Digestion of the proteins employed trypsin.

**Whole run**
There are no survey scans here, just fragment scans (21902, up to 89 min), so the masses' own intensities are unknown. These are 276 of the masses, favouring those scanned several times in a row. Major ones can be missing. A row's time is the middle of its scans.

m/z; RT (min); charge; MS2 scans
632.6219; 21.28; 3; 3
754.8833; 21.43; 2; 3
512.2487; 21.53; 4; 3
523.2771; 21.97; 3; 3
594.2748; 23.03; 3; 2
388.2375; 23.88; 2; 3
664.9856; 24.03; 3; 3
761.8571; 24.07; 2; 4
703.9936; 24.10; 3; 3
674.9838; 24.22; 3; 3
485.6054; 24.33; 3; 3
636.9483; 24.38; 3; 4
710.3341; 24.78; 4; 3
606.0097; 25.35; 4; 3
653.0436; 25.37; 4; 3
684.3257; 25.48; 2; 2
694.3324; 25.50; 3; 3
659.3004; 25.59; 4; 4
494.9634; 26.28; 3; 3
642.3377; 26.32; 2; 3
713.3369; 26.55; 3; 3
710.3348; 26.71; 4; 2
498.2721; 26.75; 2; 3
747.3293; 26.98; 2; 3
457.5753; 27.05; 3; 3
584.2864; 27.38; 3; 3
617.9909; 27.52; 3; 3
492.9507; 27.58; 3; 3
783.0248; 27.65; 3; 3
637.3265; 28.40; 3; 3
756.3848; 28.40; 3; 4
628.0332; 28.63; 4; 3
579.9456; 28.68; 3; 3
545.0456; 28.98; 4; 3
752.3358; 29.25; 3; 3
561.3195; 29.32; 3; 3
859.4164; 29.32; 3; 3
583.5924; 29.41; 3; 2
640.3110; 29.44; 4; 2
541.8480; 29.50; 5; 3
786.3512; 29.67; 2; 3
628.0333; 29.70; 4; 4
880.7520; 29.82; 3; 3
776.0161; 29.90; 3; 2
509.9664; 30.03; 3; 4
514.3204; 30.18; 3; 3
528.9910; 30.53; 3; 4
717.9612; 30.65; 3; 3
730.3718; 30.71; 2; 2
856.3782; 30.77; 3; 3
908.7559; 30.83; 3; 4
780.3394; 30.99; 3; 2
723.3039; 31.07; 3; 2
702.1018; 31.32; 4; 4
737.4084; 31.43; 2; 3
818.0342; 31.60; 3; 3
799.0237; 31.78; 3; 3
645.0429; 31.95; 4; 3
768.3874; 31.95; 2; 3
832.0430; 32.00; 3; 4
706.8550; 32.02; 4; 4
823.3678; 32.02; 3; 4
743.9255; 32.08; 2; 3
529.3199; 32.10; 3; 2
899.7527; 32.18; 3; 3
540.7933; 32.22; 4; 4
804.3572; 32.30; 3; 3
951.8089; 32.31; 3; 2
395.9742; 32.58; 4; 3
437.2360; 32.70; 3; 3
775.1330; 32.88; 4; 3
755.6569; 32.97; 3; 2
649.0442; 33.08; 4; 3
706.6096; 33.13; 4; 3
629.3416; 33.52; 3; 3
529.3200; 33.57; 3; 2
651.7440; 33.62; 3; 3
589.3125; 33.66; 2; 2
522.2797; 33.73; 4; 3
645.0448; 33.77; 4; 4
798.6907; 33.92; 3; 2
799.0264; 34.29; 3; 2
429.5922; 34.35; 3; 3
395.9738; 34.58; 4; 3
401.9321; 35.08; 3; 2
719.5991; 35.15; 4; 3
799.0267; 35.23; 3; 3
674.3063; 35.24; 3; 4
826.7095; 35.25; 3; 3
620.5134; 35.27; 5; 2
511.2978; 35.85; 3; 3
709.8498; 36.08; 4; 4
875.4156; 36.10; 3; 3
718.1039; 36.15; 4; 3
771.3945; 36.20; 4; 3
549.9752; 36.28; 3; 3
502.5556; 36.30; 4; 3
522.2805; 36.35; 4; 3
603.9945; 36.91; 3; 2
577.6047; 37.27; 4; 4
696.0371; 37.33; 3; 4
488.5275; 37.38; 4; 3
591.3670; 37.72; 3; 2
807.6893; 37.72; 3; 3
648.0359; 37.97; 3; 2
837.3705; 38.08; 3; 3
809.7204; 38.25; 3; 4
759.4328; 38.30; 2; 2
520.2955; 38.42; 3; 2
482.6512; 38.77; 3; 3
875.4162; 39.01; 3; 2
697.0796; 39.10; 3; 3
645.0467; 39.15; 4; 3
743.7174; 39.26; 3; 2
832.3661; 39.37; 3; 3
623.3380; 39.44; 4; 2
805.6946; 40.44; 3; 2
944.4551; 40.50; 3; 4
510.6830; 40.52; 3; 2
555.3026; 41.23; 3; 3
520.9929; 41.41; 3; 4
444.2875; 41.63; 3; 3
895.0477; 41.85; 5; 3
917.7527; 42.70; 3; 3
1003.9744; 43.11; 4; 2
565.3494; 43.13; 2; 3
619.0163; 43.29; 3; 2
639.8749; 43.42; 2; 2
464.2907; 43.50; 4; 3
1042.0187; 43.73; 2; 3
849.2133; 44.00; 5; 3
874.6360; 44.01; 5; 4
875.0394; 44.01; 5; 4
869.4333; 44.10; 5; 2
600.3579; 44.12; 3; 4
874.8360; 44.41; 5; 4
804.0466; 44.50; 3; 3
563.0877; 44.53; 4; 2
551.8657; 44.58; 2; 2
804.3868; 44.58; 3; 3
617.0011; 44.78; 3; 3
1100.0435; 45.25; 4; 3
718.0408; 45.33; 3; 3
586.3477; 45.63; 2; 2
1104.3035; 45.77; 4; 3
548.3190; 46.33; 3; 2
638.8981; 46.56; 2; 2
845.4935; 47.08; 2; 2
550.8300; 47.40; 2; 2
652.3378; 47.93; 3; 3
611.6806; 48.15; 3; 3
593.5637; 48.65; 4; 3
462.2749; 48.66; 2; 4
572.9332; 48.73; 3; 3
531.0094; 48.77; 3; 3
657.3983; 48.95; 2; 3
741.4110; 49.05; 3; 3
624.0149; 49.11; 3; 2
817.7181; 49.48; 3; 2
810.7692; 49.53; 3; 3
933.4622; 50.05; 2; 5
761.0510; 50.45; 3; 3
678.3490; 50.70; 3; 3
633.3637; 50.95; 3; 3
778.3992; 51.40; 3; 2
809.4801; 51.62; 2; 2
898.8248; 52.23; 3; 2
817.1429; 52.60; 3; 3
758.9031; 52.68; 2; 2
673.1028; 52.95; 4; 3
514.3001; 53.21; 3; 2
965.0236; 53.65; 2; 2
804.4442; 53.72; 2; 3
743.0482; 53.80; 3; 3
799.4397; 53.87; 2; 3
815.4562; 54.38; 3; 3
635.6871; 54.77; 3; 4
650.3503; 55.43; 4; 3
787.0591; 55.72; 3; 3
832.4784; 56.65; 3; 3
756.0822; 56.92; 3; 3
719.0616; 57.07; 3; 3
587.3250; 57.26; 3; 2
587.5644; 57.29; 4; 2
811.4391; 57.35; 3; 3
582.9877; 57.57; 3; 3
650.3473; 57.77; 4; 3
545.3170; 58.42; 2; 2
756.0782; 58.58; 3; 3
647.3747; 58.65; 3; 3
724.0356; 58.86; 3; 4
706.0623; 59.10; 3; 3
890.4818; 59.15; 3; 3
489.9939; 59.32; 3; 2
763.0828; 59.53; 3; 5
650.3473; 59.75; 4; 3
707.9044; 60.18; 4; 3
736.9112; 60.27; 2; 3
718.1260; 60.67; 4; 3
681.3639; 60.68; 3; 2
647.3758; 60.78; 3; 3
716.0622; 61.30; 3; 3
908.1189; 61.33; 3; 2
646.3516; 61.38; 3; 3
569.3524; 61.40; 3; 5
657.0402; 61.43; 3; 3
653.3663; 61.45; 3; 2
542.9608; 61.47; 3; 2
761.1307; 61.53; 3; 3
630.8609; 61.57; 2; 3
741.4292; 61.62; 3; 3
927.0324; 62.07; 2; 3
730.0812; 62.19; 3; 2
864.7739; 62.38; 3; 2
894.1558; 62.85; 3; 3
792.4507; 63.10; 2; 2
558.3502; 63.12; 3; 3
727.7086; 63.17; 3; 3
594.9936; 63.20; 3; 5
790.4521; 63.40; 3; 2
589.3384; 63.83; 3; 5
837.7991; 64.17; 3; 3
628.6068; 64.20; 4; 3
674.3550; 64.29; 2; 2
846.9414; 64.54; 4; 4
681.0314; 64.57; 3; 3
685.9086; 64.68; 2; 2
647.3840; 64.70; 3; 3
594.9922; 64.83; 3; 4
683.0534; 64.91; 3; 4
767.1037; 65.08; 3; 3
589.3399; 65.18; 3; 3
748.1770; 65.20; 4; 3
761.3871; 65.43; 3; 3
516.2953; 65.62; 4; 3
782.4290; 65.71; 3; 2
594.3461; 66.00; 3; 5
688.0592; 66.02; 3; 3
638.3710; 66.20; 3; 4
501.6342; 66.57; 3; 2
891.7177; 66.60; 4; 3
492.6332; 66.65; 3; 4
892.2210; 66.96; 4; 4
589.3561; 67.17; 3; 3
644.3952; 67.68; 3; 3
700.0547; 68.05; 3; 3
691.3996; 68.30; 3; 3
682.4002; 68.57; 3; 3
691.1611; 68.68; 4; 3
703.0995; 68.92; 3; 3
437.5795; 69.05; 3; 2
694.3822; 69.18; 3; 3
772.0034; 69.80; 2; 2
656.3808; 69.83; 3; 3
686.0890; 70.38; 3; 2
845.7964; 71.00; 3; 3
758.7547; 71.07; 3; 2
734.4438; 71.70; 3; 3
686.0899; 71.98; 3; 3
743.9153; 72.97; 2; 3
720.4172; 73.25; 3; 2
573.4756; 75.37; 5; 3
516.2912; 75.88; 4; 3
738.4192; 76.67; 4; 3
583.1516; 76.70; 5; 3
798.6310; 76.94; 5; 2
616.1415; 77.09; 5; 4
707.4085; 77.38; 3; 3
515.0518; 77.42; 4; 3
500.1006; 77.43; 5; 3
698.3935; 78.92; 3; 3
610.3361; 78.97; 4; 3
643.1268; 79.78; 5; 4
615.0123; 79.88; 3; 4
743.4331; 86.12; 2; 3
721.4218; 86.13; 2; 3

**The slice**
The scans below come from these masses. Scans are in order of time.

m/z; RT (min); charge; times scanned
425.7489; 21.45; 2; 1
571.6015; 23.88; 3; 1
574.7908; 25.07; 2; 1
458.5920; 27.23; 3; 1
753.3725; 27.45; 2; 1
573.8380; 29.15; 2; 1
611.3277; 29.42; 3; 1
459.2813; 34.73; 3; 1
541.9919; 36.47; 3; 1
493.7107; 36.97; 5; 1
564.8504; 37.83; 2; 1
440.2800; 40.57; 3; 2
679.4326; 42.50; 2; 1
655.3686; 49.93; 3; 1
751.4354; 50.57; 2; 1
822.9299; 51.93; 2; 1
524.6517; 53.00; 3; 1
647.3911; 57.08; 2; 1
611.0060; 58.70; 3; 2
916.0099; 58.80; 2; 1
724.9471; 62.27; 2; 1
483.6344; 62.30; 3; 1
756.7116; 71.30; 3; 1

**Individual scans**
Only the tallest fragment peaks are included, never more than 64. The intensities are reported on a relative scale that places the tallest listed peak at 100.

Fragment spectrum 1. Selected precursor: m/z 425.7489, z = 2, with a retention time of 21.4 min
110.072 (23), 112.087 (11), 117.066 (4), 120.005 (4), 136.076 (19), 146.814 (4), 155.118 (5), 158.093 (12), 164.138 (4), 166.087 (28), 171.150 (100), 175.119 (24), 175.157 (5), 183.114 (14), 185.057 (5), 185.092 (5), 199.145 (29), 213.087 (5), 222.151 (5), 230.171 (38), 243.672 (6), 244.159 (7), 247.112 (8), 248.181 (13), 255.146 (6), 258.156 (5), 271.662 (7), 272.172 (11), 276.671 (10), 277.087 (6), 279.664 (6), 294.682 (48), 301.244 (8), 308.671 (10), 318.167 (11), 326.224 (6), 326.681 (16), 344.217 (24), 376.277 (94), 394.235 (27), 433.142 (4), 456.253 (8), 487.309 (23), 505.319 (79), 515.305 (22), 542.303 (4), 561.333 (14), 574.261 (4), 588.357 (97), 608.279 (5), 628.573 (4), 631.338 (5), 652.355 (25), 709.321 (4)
Best candidate: no peptide assigned

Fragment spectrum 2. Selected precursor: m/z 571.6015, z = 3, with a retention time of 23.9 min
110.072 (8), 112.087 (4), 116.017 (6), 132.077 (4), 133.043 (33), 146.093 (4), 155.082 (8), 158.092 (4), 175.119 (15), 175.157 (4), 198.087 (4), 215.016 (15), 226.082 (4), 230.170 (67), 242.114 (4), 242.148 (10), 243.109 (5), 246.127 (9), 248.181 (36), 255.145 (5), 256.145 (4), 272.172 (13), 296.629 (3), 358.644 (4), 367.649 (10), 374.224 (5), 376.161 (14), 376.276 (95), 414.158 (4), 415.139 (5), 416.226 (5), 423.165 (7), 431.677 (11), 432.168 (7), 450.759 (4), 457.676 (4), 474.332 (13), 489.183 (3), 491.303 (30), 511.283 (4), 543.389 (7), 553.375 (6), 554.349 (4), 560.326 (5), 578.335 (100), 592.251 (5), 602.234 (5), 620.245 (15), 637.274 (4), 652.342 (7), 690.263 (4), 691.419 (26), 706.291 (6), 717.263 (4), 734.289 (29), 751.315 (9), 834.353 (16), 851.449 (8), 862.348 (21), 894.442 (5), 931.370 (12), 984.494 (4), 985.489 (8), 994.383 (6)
Best candidate: C(+57.02)DRSTNQC(+57.02)LSDK(+229.16)
Confidence: confident
Alternative assignments: none found
Ions assigned: imm. R-NH3 at 112.09 | a(1) at 133.04 | whole tag at 230.17 | int(NQ) at 243.11 | b(6)-H2O^2 at 358.64 | b(6)^2 at 367.65 | y(1) at 376.28 | b(3)-H2O at 414.16 | b(3)-NH3 at 415.14 | b(7)-NH3^2 at 423.17 | b(7)^2 at 431.68 | b(3) at 432.17 | y(2) at 491.30 | y(3)-H2O at 560.33 | y(3) at 578.34 | a(5) at 592.25 | b(5)-H2O at 602.23 | b(5) at 620.25 | y(4) at 691.42 | a(6) at 706.29 | b(6)-NH3 at 717.26 | b(6) at 734.29 | a(7) at 834.35 | y(5) at 851.45 | b(7) at 862.35

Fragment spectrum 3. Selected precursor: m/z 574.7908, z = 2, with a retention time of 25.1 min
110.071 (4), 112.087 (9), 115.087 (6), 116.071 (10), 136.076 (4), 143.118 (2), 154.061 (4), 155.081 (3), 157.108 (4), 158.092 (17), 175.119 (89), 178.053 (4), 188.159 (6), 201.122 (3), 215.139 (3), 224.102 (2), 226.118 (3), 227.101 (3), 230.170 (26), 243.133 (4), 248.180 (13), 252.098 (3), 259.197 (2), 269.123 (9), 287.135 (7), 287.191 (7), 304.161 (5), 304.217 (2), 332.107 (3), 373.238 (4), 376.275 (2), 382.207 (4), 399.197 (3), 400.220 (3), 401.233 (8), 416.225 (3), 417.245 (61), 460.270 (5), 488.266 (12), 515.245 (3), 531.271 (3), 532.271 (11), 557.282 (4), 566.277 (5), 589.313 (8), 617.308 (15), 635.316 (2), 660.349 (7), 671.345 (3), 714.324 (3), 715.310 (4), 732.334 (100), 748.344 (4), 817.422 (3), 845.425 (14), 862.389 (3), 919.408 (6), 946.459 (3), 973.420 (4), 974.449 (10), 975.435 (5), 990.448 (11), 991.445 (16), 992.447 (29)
Best candidate: (+229.16)-GNSEDLER
Confidence: confident
Alternative assignments: none found
Ions assigned: imm. R-NH3 at 112.09 | y(1)-H2O at 157.11 | y(1)-NH3 at 158.09 | y(1) at 175.12 | int(LE-CO) at 215.14 | whole tag at 230.17 | int(LE) at 243.13 | a(1) at 259.20 | y(2)-NH3 at 287.14 | b(1) at 287.19 | y(2) at 304.16 | int(SED) at 332.11 | a(2) at 373.24 | y(3)-NH3 at 400.22 | b(2) at 401.23 | y(3) at 417.25 | a(3) at 460.27 | b(3) at 488.27 | y(4)-NH3 at 515.25 | y(4) at 532.27 | parent-NH3^2 at 566.28 | a(4) at 589.31 | b(4) at 617.31 | b(5)-H2O at 714.32 | b(5)-NH3 at 715.31 | b(5) at 732.33 | y(6) at 748.34 | a(6) at 817.42 | b(6) at 845.43 | y(7) at 862.39

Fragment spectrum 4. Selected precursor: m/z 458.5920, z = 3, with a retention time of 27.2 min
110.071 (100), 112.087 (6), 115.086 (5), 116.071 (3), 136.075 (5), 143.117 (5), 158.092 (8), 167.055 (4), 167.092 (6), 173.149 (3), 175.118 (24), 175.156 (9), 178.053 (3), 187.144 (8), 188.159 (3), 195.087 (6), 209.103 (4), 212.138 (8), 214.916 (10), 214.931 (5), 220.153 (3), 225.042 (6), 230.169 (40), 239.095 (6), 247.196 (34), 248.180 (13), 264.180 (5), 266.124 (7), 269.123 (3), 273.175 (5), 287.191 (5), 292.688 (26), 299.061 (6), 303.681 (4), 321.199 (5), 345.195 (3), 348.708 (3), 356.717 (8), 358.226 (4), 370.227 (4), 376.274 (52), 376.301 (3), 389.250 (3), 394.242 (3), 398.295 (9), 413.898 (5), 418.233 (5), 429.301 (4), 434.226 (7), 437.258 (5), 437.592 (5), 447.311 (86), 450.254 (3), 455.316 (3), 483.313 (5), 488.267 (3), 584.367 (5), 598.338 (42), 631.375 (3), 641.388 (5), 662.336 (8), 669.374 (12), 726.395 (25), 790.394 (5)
Best candidate: (+229.16)-GM(+15.99)LDAGHAK(+229.16)
Confidence: confident
Alternative assignments: none found
Ions assigned: imm. H at 110.07 | int(GH-CO) at 167.09 | int(GH) at 195.09 | int(HA) at 209.10 | whole tag at 230.17 | int(AGH) at 266.12 | b(1) at 287.19 | y(3)^2 at 292.69 | y(4)^2 at 321.20 | y(5)^2 at 356.72 | b(2)-CH4SO at 370.23 | y(1) at 376.27 | y(2)-H2O at 429.30 | b(2) at 434.23 | parent-CH4SO^3 at 437.26 | parent-CH4SO^3+i at 437.59 | y(2) at 447.31 | b(3)-CH4SO at 483.31 | y(3) at 584.37 | b(4)-CH4SO at 598.34 | y(4) at 641.39 | b(4) at 662.34 | b(5)-CH4SO at 669.37 | b(6)-CH4SO at 726.40 | b(6) at 790.39

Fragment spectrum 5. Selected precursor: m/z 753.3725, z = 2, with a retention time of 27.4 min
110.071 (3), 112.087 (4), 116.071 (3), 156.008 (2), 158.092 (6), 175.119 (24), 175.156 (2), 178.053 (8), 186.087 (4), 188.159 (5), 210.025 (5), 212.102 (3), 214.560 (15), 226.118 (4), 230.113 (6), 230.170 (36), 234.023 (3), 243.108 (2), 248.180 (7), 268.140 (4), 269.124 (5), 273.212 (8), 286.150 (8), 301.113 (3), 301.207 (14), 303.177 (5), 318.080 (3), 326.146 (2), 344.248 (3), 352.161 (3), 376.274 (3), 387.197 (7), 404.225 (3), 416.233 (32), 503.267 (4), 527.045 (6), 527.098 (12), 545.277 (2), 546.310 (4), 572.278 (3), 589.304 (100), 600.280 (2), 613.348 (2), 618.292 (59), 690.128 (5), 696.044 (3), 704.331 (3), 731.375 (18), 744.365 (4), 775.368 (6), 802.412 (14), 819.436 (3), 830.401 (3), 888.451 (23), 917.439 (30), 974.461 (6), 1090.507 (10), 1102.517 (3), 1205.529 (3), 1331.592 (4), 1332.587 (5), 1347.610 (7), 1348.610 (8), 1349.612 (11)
Best candidate: (+229.16)-ADSDIADGQTQR
Confidence: confident
Alternative assignments: none found
Ions assigned: imm. R-NH3 at 112.09 | y(1)-NH3 at 158.09 | y(1) at 175.12 | int(GQ) at 186.09 | int(QT-H2O) at 212.10 | int(QT) at 230.11 | whole tag at 230.17 | a(1) at 273.21 | y(2)-NH3 at 286.15 | int(DGQ) at 301.11 | b(1) at 301.21 | y(2) at 303.18 | y(3)-NH3 at 387.20 | y(3) at 404.23 | b(2) at 416.23 | b(3) at 503.27 | y(5)-NH3 at 572.28 | y(5) at 589.30 | b(4)-H2O at 600.28 | b(4) at 618.29 | y(6) at 704.33 | b(5) at 731.38 | parent-H2O^2 at 744.37 | y(7) at 775.37 | b(6) at 802.41 | y(8) at 888.45 | b(7) at 917.44 | b(8) at 974.46 | y(10) at 1090.51 | b(9) at 1102.52 | y(11) at 1205.53

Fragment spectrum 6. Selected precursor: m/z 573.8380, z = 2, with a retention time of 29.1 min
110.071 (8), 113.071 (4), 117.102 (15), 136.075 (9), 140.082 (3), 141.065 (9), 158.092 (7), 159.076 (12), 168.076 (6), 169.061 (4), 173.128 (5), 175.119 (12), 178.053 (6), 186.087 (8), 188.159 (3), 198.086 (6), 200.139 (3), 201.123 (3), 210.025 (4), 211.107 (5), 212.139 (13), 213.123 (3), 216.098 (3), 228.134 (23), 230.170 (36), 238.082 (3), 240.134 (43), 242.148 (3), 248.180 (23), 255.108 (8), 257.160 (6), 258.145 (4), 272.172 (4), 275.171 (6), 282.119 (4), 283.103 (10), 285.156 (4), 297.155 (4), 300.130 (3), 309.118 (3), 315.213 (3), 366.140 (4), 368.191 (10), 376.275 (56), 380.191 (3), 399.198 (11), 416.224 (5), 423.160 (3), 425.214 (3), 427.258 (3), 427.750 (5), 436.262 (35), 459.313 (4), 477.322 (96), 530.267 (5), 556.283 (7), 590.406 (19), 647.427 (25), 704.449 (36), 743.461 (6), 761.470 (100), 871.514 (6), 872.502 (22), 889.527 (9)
Best candidate: GTVQGGGLTK(+229.16)
Confidence: confident
Alternative assignments: none found
Ions assigned: b(2)-H2O at 141.07 | int(QG-CO) at 158.09 | b(2) at 159.08 | int(TV-CO) at 173.13 | int(QG) at 186.09 | int(VQ-CO) at 200.14 | int(TV) at 201.12 | int(VQ) at 228.13 | whole tag at 230.17 | b(3)-H2O at 240.13 | b(3) at 258.15 | int(VQG) at 285.16 | int(QGGG) at 300.13 | b(4)-H2O at 368.19 | y(1) at 376.28 | b(5)-H2O at 425.21 | y(7)-H2O^2 at 436.26 | y(2)-H2O at 459.31 | y(2) at 477.32 | y(3) at 590.41 | y(4) at 647.43 | y(5) at 704.45 | y(6)-H2O at 743.46 | y(6) at 761.47 | y(7)-H2O at 871.51 | y(7)-NH3 at 872.50 | y(7) at 889.53

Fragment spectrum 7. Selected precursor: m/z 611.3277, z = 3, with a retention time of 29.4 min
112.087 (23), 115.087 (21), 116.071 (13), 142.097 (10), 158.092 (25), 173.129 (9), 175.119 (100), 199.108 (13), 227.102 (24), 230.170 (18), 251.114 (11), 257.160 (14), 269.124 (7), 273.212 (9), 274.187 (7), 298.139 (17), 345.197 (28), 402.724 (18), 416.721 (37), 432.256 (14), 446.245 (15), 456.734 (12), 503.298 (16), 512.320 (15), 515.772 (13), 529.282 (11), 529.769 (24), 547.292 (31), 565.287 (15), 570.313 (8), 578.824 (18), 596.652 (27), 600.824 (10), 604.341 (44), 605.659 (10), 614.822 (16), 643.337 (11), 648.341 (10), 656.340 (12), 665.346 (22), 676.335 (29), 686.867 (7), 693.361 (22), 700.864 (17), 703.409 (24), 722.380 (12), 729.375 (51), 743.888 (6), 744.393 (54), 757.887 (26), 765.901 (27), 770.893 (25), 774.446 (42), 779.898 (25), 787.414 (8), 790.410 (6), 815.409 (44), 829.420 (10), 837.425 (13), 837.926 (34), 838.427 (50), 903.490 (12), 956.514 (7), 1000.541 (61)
Best candidate: (+229.16)-DTTERPEAVTAGTVR
Confidence: confident
Alternative assignments: none found
Ions assigned: imm. R-NH3 at 112.09 | y(1)-NH3 at 158.09 | y(1) at 175.12 | int(PE-CO) at 199.11 | int(PE) at 227.10 | whole tag at 230.17 | y(2)-NH3 at 257.16 | y(2) at 274.19 | int(PEA) at 298.14 | b(1) at 345.20 | b(5)^2 at 416.72 | y(4) at 432.26 | b(2) at 446.25 | b(6)-NH3^2 at 456.73 | y(5) at 503.30 | b(3)-H2O at 529.28 | b(7)^2 at 529.77 | b(3) at 547.29 | b(8)^2 at 565.29 | y(11)-NH3^2 at 570.31 | y(11)^2 at 578.82 | y(6) at 604.34 | b(9)^2 at 614.82 | a(4) at 648.34 | b(10)-H2O^2 at 656.34 | b(10)^2 at 665.35 | b(4) at 676.34 | b(11)^2 at 700.86 | y(7) at 703.41 | b(12)^2 at 729.38 | y(14)^2 at 744.39 | b(13)-H2O^2 at 770.89 | y(8) at 774.45 | b(13)^2 at 779.90 | b(5)-NH3 at 815.41 | y(9) at 903.49 | y(10) at 1000.54

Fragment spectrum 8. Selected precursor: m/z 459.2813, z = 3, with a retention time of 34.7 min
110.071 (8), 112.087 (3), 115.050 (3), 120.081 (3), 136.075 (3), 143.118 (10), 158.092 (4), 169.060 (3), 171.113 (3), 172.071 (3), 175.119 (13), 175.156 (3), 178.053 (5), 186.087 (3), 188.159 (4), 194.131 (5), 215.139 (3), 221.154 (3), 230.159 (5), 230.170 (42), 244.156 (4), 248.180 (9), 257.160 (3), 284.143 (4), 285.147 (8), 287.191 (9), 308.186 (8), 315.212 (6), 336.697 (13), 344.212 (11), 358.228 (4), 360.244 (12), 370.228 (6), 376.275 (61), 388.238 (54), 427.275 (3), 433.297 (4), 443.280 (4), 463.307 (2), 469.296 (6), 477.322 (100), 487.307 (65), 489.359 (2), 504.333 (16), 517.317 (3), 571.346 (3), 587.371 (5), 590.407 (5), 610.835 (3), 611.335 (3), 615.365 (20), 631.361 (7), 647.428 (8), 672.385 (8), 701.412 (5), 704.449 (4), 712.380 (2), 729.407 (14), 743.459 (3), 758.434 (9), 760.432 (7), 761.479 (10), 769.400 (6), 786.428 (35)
Against scan 6, this peptide measures about 229.16 Da heavier. Shared peaks include that scan's y(1), y(2), y(3), y(4) and y(5). Moved by the same mass: scan 6's b(2) to 388.24, b(3) to 487.31.
Best candidate: (+229.16)-GTVQGGGLTK(+229.16)
Confidence: confident
Alternative assignments: none found
Ions assigned: int(GG) at 115.05 | int(GL-CO) at 143.12 | int(QG-CO) at 158.09 | int(GL) at 171.11 | int(GGG) at 172.07 | int(QG) at 186.09 | int(LT) at 215.14 | y(2)-H2O^2 at 230.16 | whole tag at 230.17 | b(1) at 287.19 | y(4)-H2O^2 at 315.21 | y(5)-NH3^2 at 344.21 | a(2) at 360.24 | b(2)-H2O at 370.23 | y(1) at 376.28 | b(2) at 388.24 | b(3)-H2O at 469.30 | y(2) at 477.32 | b(3) at 487.31 | a(4) at 587.37 | y(3) at 590.41 | b(4) at 615.37 | y(4) at 647.43 | b(5) at 672.39 | a(6) at 701.41 | y(5) at 704.45 | b(6)-NH3 at 712.38 | b(6) at 729.41 | y(6)-H2O at 743.46 | a(7) at 758.43 | b(7)-NH3 at 769.40 | b(7) at 786.43

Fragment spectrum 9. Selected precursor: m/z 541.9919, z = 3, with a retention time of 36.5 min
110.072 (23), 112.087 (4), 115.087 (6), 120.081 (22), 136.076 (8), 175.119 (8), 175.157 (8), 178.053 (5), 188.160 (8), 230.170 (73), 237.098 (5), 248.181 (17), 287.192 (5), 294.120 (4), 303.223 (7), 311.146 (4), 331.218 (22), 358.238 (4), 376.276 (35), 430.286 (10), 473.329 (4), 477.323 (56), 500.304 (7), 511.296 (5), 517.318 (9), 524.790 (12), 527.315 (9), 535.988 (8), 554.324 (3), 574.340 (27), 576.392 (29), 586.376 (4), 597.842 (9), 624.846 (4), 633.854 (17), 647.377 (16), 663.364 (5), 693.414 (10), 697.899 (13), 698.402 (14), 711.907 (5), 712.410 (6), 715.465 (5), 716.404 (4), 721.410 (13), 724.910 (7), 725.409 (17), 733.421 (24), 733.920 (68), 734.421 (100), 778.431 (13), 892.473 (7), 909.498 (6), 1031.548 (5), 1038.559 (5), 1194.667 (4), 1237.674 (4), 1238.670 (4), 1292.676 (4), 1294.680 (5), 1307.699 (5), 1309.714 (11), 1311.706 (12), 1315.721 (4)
Best candidate: (+229.16)-TVSGFGNRVTK(+229.16)
Confidence: confident
Alternative assignments: none found
Ions assigned: imm. R-NH3 at 112.09 | imm. F at 120.08 | whole tag at 230.17 | a(1) at 303.22 | b(1) at 331.22 | y(4)-NH3^2 at 358.24 | y(1) at 376.28 | b(2) at 430.29 | y(2) at 477.32 | b(3) at 517.32 | b(8)^2 at 524.79 | parent-H2O^3 at 535.99 | y(8)^2 at 554.32 | b(4) at 574.34 | y(3) at 576.39 | y(9)^2 at 597.84 | b(10)^2 at 624.85 | y(10)^2 at 647.38 | a(5) at 693.41 | y(4)-NH3 at 715.47 | b(5) at 721.41 | b(6) at 778.43 | b(7) at 892.47 | b(8)-NH3 at 1031.55

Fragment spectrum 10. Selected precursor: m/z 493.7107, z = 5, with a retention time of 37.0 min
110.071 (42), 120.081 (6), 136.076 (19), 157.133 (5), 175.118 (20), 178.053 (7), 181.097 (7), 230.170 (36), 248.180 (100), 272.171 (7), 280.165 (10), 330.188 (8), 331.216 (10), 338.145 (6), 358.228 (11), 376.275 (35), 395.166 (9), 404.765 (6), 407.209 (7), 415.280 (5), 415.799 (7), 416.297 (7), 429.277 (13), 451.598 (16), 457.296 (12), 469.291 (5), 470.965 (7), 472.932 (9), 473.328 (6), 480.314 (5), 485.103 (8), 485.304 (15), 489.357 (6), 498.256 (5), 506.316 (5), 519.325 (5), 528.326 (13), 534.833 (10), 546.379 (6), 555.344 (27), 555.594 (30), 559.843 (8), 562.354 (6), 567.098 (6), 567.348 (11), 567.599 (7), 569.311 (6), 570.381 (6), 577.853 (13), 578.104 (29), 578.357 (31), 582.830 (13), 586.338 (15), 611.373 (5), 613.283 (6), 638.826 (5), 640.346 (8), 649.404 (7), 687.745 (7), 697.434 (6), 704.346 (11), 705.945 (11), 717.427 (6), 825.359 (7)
Best candidate: no reliable match

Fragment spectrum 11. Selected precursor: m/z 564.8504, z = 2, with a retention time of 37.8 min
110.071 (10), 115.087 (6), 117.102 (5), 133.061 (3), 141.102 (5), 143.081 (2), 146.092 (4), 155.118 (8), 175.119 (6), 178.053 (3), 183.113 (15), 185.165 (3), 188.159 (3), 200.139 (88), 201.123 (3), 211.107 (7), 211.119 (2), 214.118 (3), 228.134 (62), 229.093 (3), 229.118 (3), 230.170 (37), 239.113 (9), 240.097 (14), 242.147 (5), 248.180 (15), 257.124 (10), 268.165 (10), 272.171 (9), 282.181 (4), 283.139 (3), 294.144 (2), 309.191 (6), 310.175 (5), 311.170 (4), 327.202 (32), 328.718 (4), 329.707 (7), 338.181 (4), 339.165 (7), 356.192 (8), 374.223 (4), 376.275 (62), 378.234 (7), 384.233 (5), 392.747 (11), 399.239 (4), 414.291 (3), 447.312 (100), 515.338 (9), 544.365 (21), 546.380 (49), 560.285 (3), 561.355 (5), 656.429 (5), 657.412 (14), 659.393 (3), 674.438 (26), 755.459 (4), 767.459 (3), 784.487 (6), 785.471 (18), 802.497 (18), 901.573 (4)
Best candidate: NLVQQVAK(+229.16)
Confidence: confident
Alternative assignments: none found
Ions assigned: a(2) at 200.14 | b(2)-NH3 at 211.11 | b(2) at 228.13 | whole tag at 230.17 | int(QQ) at 257.12 | b(3)-H2O at 309.19 | b(3)-NH3 at 310.18 | b(3) at 327.20 | int(VQQ) at 356.19 | y(1) at 376.28 | y(2) at 447.31 | y(3) at 546.38 | y(4)-H2O at 656.43 | y(4)-NH3 at 657.41 | y(4) at 674.44 | y(5)-NH3 at 785.47 | y(5) at 802.50 | y(6) at 901.57

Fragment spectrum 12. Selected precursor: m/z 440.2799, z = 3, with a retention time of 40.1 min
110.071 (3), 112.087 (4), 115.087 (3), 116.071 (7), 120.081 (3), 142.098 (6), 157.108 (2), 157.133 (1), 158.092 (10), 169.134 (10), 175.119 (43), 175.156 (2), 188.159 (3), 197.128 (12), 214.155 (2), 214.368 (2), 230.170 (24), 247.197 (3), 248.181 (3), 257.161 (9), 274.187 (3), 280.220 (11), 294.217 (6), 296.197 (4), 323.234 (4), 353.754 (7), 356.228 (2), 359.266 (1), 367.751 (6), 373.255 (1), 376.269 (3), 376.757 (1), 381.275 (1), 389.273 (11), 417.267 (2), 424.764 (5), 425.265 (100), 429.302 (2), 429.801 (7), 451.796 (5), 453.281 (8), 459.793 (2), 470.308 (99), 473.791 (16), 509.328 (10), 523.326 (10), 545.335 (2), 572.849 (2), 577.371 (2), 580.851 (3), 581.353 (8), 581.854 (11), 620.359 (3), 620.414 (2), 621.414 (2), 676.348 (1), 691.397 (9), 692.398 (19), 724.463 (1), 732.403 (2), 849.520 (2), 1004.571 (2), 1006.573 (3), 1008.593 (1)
Best candidate: (+229.16)-K(+229.16)FDPVVR
Confidence: confident
Alternative assignments: none found
Ions assigned: imm. R-NH3 at 112.09 | imm. F at 120.08 | y(1)-H2O at 157.11 | y(1)-NH3 at 158.09 | int(PV-CO) at 169.13 | y(1) at 175.12 | int(PV) at 197.13 | whole tag at 230.17 | y(2)-NH3 at 257.16 | y(2) at 274.19 | b(1)^2 at 294.22 | int(PVV) at 296.20 | y(3)-NH3 at 356.23 | b(2)^2 at 367.75 | y(3) at 373.26 | b(3)^2 at 425.27 | y(4)-NH3 at 453.28 | y(4) at 470.31 | b(4)^2 at 473.79 | b(5)^2 at 523.33 | y(6) at 732.40 | b(3) at 849.52

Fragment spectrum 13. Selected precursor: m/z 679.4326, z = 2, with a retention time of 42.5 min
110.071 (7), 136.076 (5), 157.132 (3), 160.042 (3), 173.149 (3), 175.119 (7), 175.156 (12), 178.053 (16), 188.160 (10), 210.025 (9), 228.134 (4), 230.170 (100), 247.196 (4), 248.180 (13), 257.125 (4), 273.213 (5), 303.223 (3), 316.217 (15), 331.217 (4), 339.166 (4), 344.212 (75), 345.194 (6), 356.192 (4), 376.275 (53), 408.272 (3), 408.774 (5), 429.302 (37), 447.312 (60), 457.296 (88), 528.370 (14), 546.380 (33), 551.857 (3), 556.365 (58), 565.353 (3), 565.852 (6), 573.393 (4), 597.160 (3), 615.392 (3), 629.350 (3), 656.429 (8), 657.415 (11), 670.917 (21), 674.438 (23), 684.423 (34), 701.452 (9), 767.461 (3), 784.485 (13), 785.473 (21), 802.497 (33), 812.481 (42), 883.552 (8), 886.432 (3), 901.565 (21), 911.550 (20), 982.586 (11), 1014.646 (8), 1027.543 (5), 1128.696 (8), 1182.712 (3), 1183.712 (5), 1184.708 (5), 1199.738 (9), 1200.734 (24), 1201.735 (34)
Compared with scan 11, the neutral mass is about 229.16 Da heavier. The peaks in common include scan 11's y(1), y(2), y(3), y(4), y(5) and y(6). Moved by the same mass: that scan's b(2) to 457.30, b(3) to 556.37.
Best candidate: (+229.16)-NLVQQVAK(+229.16)
Confidence: confident
Alternative assignments: none found
Ions assigned: int(VQ) at 228.13 | whole tag at 230.17 | int(QQ) at 257.13 | a(1) at 316.22 | b(1) at 344.21 | int(VQQ) at 356.19 | y(1) at 376.28 | a(2) at 429.30 | y(2) at 447.31 | b(2) at 457.30 | a(3) at 528.37 | y(3) at 546.38 | b(3) at 556.37 | y(4)-H2O at 656.43 | y(4)-NH3 at 657.42 | parent-NH3^2 at 670.92 | y(4) at 674.44 | b(4) at 684.42 | a(5) at 784.49 | y(5)-NH3 at 785.47 | y(5) at 802.50 | b(5) at 812.48 | a(6) at 883.55 | y(6) at 901.57 | b(6) at 911.55 | b(7) at 982.59 | y(7) at 1014.65

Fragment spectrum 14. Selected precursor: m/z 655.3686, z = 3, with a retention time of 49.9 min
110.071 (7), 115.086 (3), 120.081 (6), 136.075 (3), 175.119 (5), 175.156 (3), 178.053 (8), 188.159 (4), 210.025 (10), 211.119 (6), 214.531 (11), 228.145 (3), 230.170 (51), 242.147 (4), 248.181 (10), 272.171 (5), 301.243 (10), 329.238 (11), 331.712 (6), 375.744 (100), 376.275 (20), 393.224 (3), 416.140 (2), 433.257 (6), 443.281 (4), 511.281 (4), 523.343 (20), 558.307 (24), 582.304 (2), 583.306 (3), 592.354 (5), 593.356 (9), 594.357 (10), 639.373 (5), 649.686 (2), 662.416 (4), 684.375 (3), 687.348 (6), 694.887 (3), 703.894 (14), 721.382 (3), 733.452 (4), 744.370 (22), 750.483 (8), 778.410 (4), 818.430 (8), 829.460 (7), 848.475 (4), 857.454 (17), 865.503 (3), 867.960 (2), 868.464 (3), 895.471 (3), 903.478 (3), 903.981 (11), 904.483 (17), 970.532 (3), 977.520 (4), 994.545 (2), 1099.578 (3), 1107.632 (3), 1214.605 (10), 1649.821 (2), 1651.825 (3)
Best candidate: (+229.16)-VNDEGIIEDARFK(+229.16)
Confidence: confident
Alternative assignments: none found
Ions assigned: imm. F at 120.08 | int(AR) at 228.15 | whole tag at 230.17 | a(1) at 301.24 | b(1) at 329.24 | y(3)-NH3^2 at 331.71 | y(4)^2 at 375.74 | y(1) at 376.28 | int(NDEG) at 416.14 | y(5)^2 at 433.26 | b(2) at 443.28 | y(2) at 523.34 | b(3) at 558.31 | y(9)^2 at 639.37 | parent-NH3^3 at 649.69 | y(3)-NH3 at 662.42 | b(4) at 687.35 | y(10)-H2O^2 at 694.89 | y(10)^2 at 703.89 | b(11)^2 at 721.38 | y(4)-NH3 at 733.45 | b(5) at 744.37 | y(4) at 750.48 | y(12)^2 at 818.43 | a(6) at 829.46 | y(5)-NH3 at 848.48 | b(6) at 857.45 | y(5) at 865.50 | b(7) at 970.53 | y(6)-NH3 at 977.52 | y(6) at 994.55 | b(8) at 1099.58 | y(7) at 1107.63 | b(9) at 1214.61

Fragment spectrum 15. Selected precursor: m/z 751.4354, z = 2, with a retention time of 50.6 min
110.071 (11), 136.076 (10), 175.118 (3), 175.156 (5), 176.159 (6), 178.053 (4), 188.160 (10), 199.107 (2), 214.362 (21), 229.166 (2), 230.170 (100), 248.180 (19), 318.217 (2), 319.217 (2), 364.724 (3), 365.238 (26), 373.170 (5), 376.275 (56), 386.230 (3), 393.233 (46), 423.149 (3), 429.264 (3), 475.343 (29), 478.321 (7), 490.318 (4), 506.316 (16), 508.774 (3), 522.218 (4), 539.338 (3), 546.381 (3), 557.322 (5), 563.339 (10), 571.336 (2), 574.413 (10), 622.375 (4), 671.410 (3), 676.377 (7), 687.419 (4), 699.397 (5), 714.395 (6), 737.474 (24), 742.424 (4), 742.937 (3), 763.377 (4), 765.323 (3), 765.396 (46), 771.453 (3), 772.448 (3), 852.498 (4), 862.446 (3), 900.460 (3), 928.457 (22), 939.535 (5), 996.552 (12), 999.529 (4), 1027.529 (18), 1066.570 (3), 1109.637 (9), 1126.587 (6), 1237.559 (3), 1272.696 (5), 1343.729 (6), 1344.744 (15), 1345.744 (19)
Best candidate: (+229.16)-YLGSDYVVK(+229.16)
Confidence: confident
Alternative assignments: none found
Ions assigned: imm. Y at 136.08 | whole tag at 230.17 | a(1) at 365.24 | int(LGSD) at 373.17 | y(1) at 376.28 | b(1) at 393.23 | int(GSDY) at 423.15 | y(2) at 475.34 | a(2) at 478.32 | b(2) at 506.32 | b(3) at 563.34 | y(3) at 574.41 | y(4) at 737.47 | parent-H2O^2 at 742.42 | b(5) at 765.40 | y(5) at 852.50 | a(6) at 900.46 | b(6) at 928.46 | y(6) at 939.54 | y(7) at 996.55 | a(7) at 999.53 | b(7) at 1027.53 | y(8) at 1109.64 | b(8) at 1126.59

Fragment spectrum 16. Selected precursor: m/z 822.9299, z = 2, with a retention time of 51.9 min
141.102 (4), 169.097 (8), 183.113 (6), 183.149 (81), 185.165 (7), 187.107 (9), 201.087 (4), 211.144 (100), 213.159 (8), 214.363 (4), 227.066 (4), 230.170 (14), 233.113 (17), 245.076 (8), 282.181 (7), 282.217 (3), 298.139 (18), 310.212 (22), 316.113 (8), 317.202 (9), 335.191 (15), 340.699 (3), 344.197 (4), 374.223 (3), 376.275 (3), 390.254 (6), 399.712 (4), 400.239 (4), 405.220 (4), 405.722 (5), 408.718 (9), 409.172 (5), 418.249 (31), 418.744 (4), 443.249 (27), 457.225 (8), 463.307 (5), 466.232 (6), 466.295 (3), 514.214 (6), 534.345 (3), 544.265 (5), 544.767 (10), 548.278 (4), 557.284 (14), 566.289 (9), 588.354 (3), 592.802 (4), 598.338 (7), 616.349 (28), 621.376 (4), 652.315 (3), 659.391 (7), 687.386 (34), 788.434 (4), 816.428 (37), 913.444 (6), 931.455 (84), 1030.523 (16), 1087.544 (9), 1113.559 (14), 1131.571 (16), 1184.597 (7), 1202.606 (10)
Best candidate: (+229.16)-STPTAEDVTAPLVD
Confidence: confident
Alternative assignments: none found
Ions assigned: int(AP-CO) at 141.10 | int(AP) at 169.10 | int(PL-CO) at 183.15 | int(LV-CO) at 185.17 | int(AE) at 201.09 | int(PL) at 211.14 | int(LV) at 213.16 | int(ED-H2O) at 227.07 | whole tag at 230.17 | y(2) at 233.11 | int(ED) at 245.08 | int(APL) at 282.18 | int(PLV) at 310.21 | int(AED) at 316.11 | b(1) at 317.20 | a(2) at 390.25 | b(2)-H2O at 400.24 | b(2) at 418.25 | y(4) at 443.25 | int(PTAED) at 514.21 | a(4) at 588.35 | b(4)-H2O at 598.34 | b(4) at 616.35 | a(5) at 659.39 | b(5) at 687.39 | a(6) at 788.43 | b(6) at 816.43 | b(7)-H2O at 913.44 | b(7) at 931.46 | b(8) at 1030.52 | b(9)-H2O at 1113.56 | b(9) at 1131.57 | b(10)-H2O at 1184.60 | b(10) at 1202.61

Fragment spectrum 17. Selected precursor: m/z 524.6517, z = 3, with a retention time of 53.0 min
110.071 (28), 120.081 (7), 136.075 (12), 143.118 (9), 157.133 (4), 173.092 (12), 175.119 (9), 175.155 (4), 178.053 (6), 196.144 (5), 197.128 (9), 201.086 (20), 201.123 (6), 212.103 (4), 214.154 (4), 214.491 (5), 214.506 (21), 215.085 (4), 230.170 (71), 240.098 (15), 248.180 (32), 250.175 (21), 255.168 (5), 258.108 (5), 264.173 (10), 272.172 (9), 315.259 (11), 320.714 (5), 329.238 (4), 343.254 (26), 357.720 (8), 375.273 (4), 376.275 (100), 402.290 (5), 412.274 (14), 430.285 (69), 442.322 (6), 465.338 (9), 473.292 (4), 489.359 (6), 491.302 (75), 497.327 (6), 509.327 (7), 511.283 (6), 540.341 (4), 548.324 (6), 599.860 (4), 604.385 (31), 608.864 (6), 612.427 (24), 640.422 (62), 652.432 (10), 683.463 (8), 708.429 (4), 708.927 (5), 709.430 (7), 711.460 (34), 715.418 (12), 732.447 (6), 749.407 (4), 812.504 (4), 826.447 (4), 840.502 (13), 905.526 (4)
Best candidate: (+229.16)-LSPIAEQLDK(+229.16)
Confidence: confident
Alternative assignments: none found
Ions assigned: int(AE-CO) at 173.09 | int(AE) at 201.09 | whole tag at 230.17 | int(EQ-H2O) at 240.10 | int(EQ) at 258.11 | a(1) at 315.26 | b(1) at 343.25 | y(4)-H2O^2 at 357.72 | y(1) at 376.28 | a(2) at 402.29 | b(2)-H2O at 412.27 | b(2) at 430.29 | y(2)-H2O at 473.29 | y(2) at 491.30 | b(3)-H2O at 509.33 | y(3) at 604.39 | a(4) at 612.43 | b(4) at 640.42 | a(5) at 683.46 | b(5) at 711.46 | y(4)-NH3 at 715.42 | y(4) at 732.45 | a(6) at 812.50 | b(6) at 840.50

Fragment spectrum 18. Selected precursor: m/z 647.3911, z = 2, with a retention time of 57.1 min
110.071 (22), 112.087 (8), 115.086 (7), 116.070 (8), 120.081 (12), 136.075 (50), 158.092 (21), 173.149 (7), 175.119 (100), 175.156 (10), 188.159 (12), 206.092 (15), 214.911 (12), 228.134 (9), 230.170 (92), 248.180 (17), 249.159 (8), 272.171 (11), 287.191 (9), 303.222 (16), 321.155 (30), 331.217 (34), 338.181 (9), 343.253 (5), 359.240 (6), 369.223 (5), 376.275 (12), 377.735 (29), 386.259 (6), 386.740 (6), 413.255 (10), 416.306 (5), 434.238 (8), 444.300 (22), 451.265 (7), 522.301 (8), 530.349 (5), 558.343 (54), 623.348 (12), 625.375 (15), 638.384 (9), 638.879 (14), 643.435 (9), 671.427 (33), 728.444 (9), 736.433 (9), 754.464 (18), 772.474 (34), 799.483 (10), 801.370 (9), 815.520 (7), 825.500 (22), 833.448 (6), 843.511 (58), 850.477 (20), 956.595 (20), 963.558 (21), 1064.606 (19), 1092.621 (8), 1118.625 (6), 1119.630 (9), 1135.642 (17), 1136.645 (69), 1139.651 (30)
Best candidate: (+229.16)-TLNLTALYR
Confidence: confident
Alternative assignments: none found
Ions assigned: imm. R-NH3 at 112.09 | imm. Y at 136.08 | y(1)-NH3 at 158.09 | y(1) at 175.12 | int(LN) at 228.13 | whole tag at 230.17 | a(1) at 303.22 | y(2)-NH3 at 321.16 | b(1) at 331.22 | y(2) at 338.18 | a(2) at 416.31 | y(3)-NH3 at 434.24 | b(2) at 444.30 | y(3) at 451.27 | y(4) at 522.30 | a(3) at 530.35 | b(3) at 558.34 | y(5) at 623.35 | parent-H2O^2 at 638.38 | parent-NH3^2 at 638.88 | a(4) at 643.44 | b(4) at 671.43 | y(6) at 736.43 | b(5)-H2O at 754.46 | b(5) at 772.47 | a(6) at 815.52 | b(6)-H2O at 825.50 | y(7)-NH3 at 833.45 | b(6) at 843.51 | y(7) at 850.48 | b(7) at 956.60 | y(8) at 963.56

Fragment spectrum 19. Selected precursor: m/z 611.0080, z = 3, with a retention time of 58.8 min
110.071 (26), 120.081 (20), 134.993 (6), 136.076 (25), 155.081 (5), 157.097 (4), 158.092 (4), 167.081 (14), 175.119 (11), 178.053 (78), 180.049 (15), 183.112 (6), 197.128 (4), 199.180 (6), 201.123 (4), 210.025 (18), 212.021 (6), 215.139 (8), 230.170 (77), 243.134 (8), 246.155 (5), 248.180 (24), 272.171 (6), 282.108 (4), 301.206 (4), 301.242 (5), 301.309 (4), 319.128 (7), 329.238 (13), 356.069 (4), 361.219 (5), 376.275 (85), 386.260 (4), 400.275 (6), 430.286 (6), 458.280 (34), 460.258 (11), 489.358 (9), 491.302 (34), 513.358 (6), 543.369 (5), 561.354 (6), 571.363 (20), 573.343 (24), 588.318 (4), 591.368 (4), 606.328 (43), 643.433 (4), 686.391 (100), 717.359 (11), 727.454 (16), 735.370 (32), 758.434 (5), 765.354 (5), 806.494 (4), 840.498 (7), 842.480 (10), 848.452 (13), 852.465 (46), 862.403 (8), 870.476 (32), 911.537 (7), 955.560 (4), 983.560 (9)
Best candidate: (+229.16)-VEIDPSLLEDDK(+229.16)
Confidence: confident
Alternative assignments: none found
Ions assigned: int(SL-H2O) at 183.11 | int(SL) at 201.12 | int(EI-CO) at 215.14 | whole tag at 230.17 | int(EI) at 243.13 | y(2)^2 at 246.16 | a(1) at 301.24 | b(1) at 329.24 | y(1) at 376.28 | a(2) at 430.29 | b(2) at 458.28 | y(2) at 491.30 | a(3) at 543.37 | b(3) at 571.36 | y(3)-H2O at 588.32 | y(3) at 606.33 | b(4) at 686.39 | y(4)-H2O at 717.36 | y(4) at 735.37 | a(6) at 842.48 | y(5) at 848.45 | b(6)-H2O at 852.47 | b(6) at 870.48 | a(7) at 955.56 | b(7) at 983.56

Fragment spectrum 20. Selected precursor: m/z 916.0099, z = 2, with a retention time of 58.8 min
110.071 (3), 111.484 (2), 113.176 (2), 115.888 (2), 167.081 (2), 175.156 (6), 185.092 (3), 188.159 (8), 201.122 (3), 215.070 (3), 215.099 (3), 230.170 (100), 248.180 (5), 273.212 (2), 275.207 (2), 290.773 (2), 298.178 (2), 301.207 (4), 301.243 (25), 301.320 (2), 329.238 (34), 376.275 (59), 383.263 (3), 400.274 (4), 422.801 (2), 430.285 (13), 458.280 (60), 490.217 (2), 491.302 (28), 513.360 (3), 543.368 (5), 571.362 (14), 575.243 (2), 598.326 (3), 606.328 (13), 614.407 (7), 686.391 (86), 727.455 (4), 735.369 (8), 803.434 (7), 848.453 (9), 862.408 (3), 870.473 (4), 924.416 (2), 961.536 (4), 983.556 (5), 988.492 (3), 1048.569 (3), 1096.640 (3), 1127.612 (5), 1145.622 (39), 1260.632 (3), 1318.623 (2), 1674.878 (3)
Same neutral mass as scan 19, at another charge and at about the same time. Recurring here: scan 19's b(4), b(6), b(7), y(1), y(2), y(3), y(4) and y(5).
Best candidate: (+229.16)-VEIDPSLLEDDK(+229.16)
Confidence: confident
Alternative assignments: none found
Ions assigned: int(PS-H2O) at 167.08 | int(PS) at 185.09 | int(SL) at 201.12 | whole tag at 230.17 | int(PSL) at 298.18 | a(1) at 301.24 | b(1) at 329.24 | y(1) at 376.28 | a(2) at 430.29 | b(2) at 458.28 | y(2) at 491.30 | a(3) at 543.37 | b(3) at 571.36 | y(3) at 606.33 | b(4) at 686.39 | y(4) at 735.37 | y(5) at 848.45 | b(6) at 870.47 | y(6) at 961.54 | b(7) at 983.56 | y(7) at 1048.57 | b(8) at 1096.64 | y(8)-H2O at 1127.61 | y(8) at 1145.62

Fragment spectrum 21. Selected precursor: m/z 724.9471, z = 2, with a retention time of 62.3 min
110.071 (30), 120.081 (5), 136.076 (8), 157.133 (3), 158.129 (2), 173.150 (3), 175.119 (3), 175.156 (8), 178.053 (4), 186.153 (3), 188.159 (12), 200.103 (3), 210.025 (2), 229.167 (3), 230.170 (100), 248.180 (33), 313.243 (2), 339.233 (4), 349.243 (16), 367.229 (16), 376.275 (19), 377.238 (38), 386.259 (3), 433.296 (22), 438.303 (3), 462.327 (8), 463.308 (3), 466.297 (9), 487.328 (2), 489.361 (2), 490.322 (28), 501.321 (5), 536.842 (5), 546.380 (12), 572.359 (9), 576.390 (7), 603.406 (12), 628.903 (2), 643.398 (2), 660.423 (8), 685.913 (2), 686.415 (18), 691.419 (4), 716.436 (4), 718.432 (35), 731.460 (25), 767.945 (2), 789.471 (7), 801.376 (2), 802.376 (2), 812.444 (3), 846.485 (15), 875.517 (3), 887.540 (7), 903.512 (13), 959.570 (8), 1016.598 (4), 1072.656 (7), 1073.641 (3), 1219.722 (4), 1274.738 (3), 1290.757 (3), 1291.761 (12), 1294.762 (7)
Best candidate: (+229.16)-FLLDANLGK(+229.16)
Confidence: confident
Alternative assignments: none found
Ions assigned: imm. F at 120.08 | whole tag at 230.17 | a(1) at 349.24 | y(1) at 376.28 | b(1) at 377.24 | y(2) at 433.30 | a(2) at 462.33 | b(2) at 490.32 | y(3) at 546.38 | b(3) at 603.41 | y(4)-NH3 at 643.40 | y(4) at 660.42 | parent-NH3^2 at 716.44 | b(4) at 718.43 | y(5) at 731.46 | b(5) at 789.47 | y(6) at 846.49 | a(6) at 875.52 | b(6) at 903.51 | y(7) at 959.57 | b(7) at 1016.60 | y(8) at 1072.66

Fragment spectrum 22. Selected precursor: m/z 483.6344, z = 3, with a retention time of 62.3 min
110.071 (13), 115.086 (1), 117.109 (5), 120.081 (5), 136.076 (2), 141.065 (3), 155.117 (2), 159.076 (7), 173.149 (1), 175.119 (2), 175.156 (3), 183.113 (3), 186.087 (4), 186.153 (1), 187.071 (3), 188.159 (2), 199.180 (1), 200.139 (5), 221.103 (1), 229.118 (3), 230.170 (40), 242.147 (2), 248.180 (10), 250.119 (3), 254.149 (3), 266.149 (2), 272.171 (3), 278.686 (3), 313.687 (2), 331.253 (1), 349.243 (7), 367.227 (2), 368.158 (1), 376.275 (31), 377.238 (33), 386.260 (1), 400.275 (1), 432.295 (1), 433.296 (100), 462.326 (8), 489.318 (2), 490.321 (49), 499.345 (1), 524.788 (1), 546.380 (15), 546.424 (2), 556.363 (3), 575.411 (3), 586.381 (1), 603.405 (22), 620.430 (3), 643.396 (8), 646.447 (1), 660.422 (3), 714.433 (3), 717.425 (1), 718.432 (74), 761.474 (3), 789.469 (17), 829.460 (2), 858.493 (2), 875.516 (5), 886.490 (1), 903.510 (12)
Same neutral mass as scan 21, in a different charge state and at about the same time. The peaks in common include scan 21's b(3), b(4), b(5), b(6), y(1), y(2), y(3) and y(4).
Best candidate: (+229.16)-FLLDANLGK(+229.16)
Confidence: confident
Alternative assignments: none found
Ions assigned: imm. F at 120.08 | int(DA-CO) at 159.08 | int(AN) at 186.09 | int(DA) at 187.07 | int(LD) at 229.12 | whole tag at 230.17 | a(1) at 349.24 | y(1) at 376.28 | b(1) at 377.24 | y(2) at 433.30 | a(2) at 462.33 | b(2) at 490.32 | y(3) at 546.38 | a(3) at 575.41 | b(3) at 603.41 | y(4)-NH3 at 643.40 | y(4) at 660.42 | y(5)-NH3 at 714.43 | b(4) at 718.43 | a(5) at 761.47 | b(5) at 789.47 | y(6)-NH3 at 829.46 | a(6) at 875.52 | b(6)-NH3 at 886.49 | b(6) at 903.51

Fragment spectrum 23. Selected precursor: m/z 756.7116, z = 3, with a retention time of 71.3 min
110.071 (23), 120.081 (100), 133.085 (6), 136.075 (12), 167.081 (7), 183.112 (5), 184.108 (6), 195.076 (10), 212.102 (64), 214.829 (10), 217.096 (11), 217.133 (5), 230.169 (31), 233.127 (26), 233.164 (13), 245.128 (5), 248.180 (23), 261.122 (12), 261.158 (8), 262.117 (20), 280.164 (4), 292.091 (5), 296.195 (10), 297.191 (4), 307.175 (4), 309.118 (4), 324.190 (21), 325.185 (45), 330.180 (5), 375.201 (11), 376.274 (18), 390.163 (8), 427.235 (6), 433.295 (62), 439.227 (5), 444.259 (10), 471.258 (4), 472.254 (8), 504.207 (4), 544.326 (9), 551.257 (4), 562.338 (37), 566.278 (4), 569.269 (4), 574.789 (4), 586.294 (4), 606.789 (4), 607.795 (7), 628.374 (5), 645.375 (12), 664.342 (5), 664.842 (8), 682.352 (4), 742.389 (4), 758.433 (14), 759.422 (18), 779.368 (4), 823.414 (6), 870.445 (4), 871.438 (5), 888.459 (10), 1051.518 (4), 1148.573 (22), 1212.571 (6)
Best candidate: not identified

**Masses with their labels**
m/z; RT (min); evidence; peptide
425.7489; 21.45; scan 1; unknown
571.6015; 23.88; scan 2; C(+57.02)DRSTNQC(+57.02)LSDK(+229.16)
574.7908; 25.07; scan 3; (+229.16)-GNSEDLER
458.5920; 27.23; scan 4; (+229.16)-GM(+15.99)LDAGHAK(+229.16)
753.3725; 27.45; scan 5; (+229.16)-ADSDIADGQTQR
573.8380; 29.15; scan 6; GTVQGGGLTK(+229.16)
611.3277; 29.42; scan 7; (+229.16)-DTTERPEAVTAGTVR
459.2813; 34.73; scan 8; (+229.16)-GTVQGGGLTK(+229.16)
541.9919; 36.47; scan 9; (+229.16)-TVSGFGNRVTK(+229.16)
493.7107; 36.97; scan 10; unknown
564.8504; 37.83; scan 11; NLVQQVAK(+229.16)
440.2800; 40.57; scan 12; (+229.16)-K(+229.16)FDPVVR
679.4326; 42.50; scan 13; (+229.16)-NLVQQVAK(+229.16)
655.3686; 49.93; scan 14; (+229.16)-VNDEGIIEDARFK(+229.16)
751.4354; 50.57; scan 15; (+229.16)-YLGSDYVVK(+229.16)
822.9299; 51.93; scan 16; (+229.16)-STPTAEDVTAPLVD
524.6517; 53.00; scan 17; (+229.16)-LSPIAEQLDK(+229.16)
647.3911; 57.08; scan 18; (+229.16)-TLNLTALYR
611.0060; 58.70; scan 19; (+229.16)-VEIDPSLLEDDK(+229.16)
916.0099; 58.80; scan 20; (+229.16)-VEIDPSLLEDDK(+229.16)
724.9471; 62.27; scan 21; (+229.16)-FLLDANLGK(+229.16)
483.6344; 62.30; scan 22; (+229.16)-FLLDANLGK(+229.16)
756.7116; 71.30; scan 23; unknown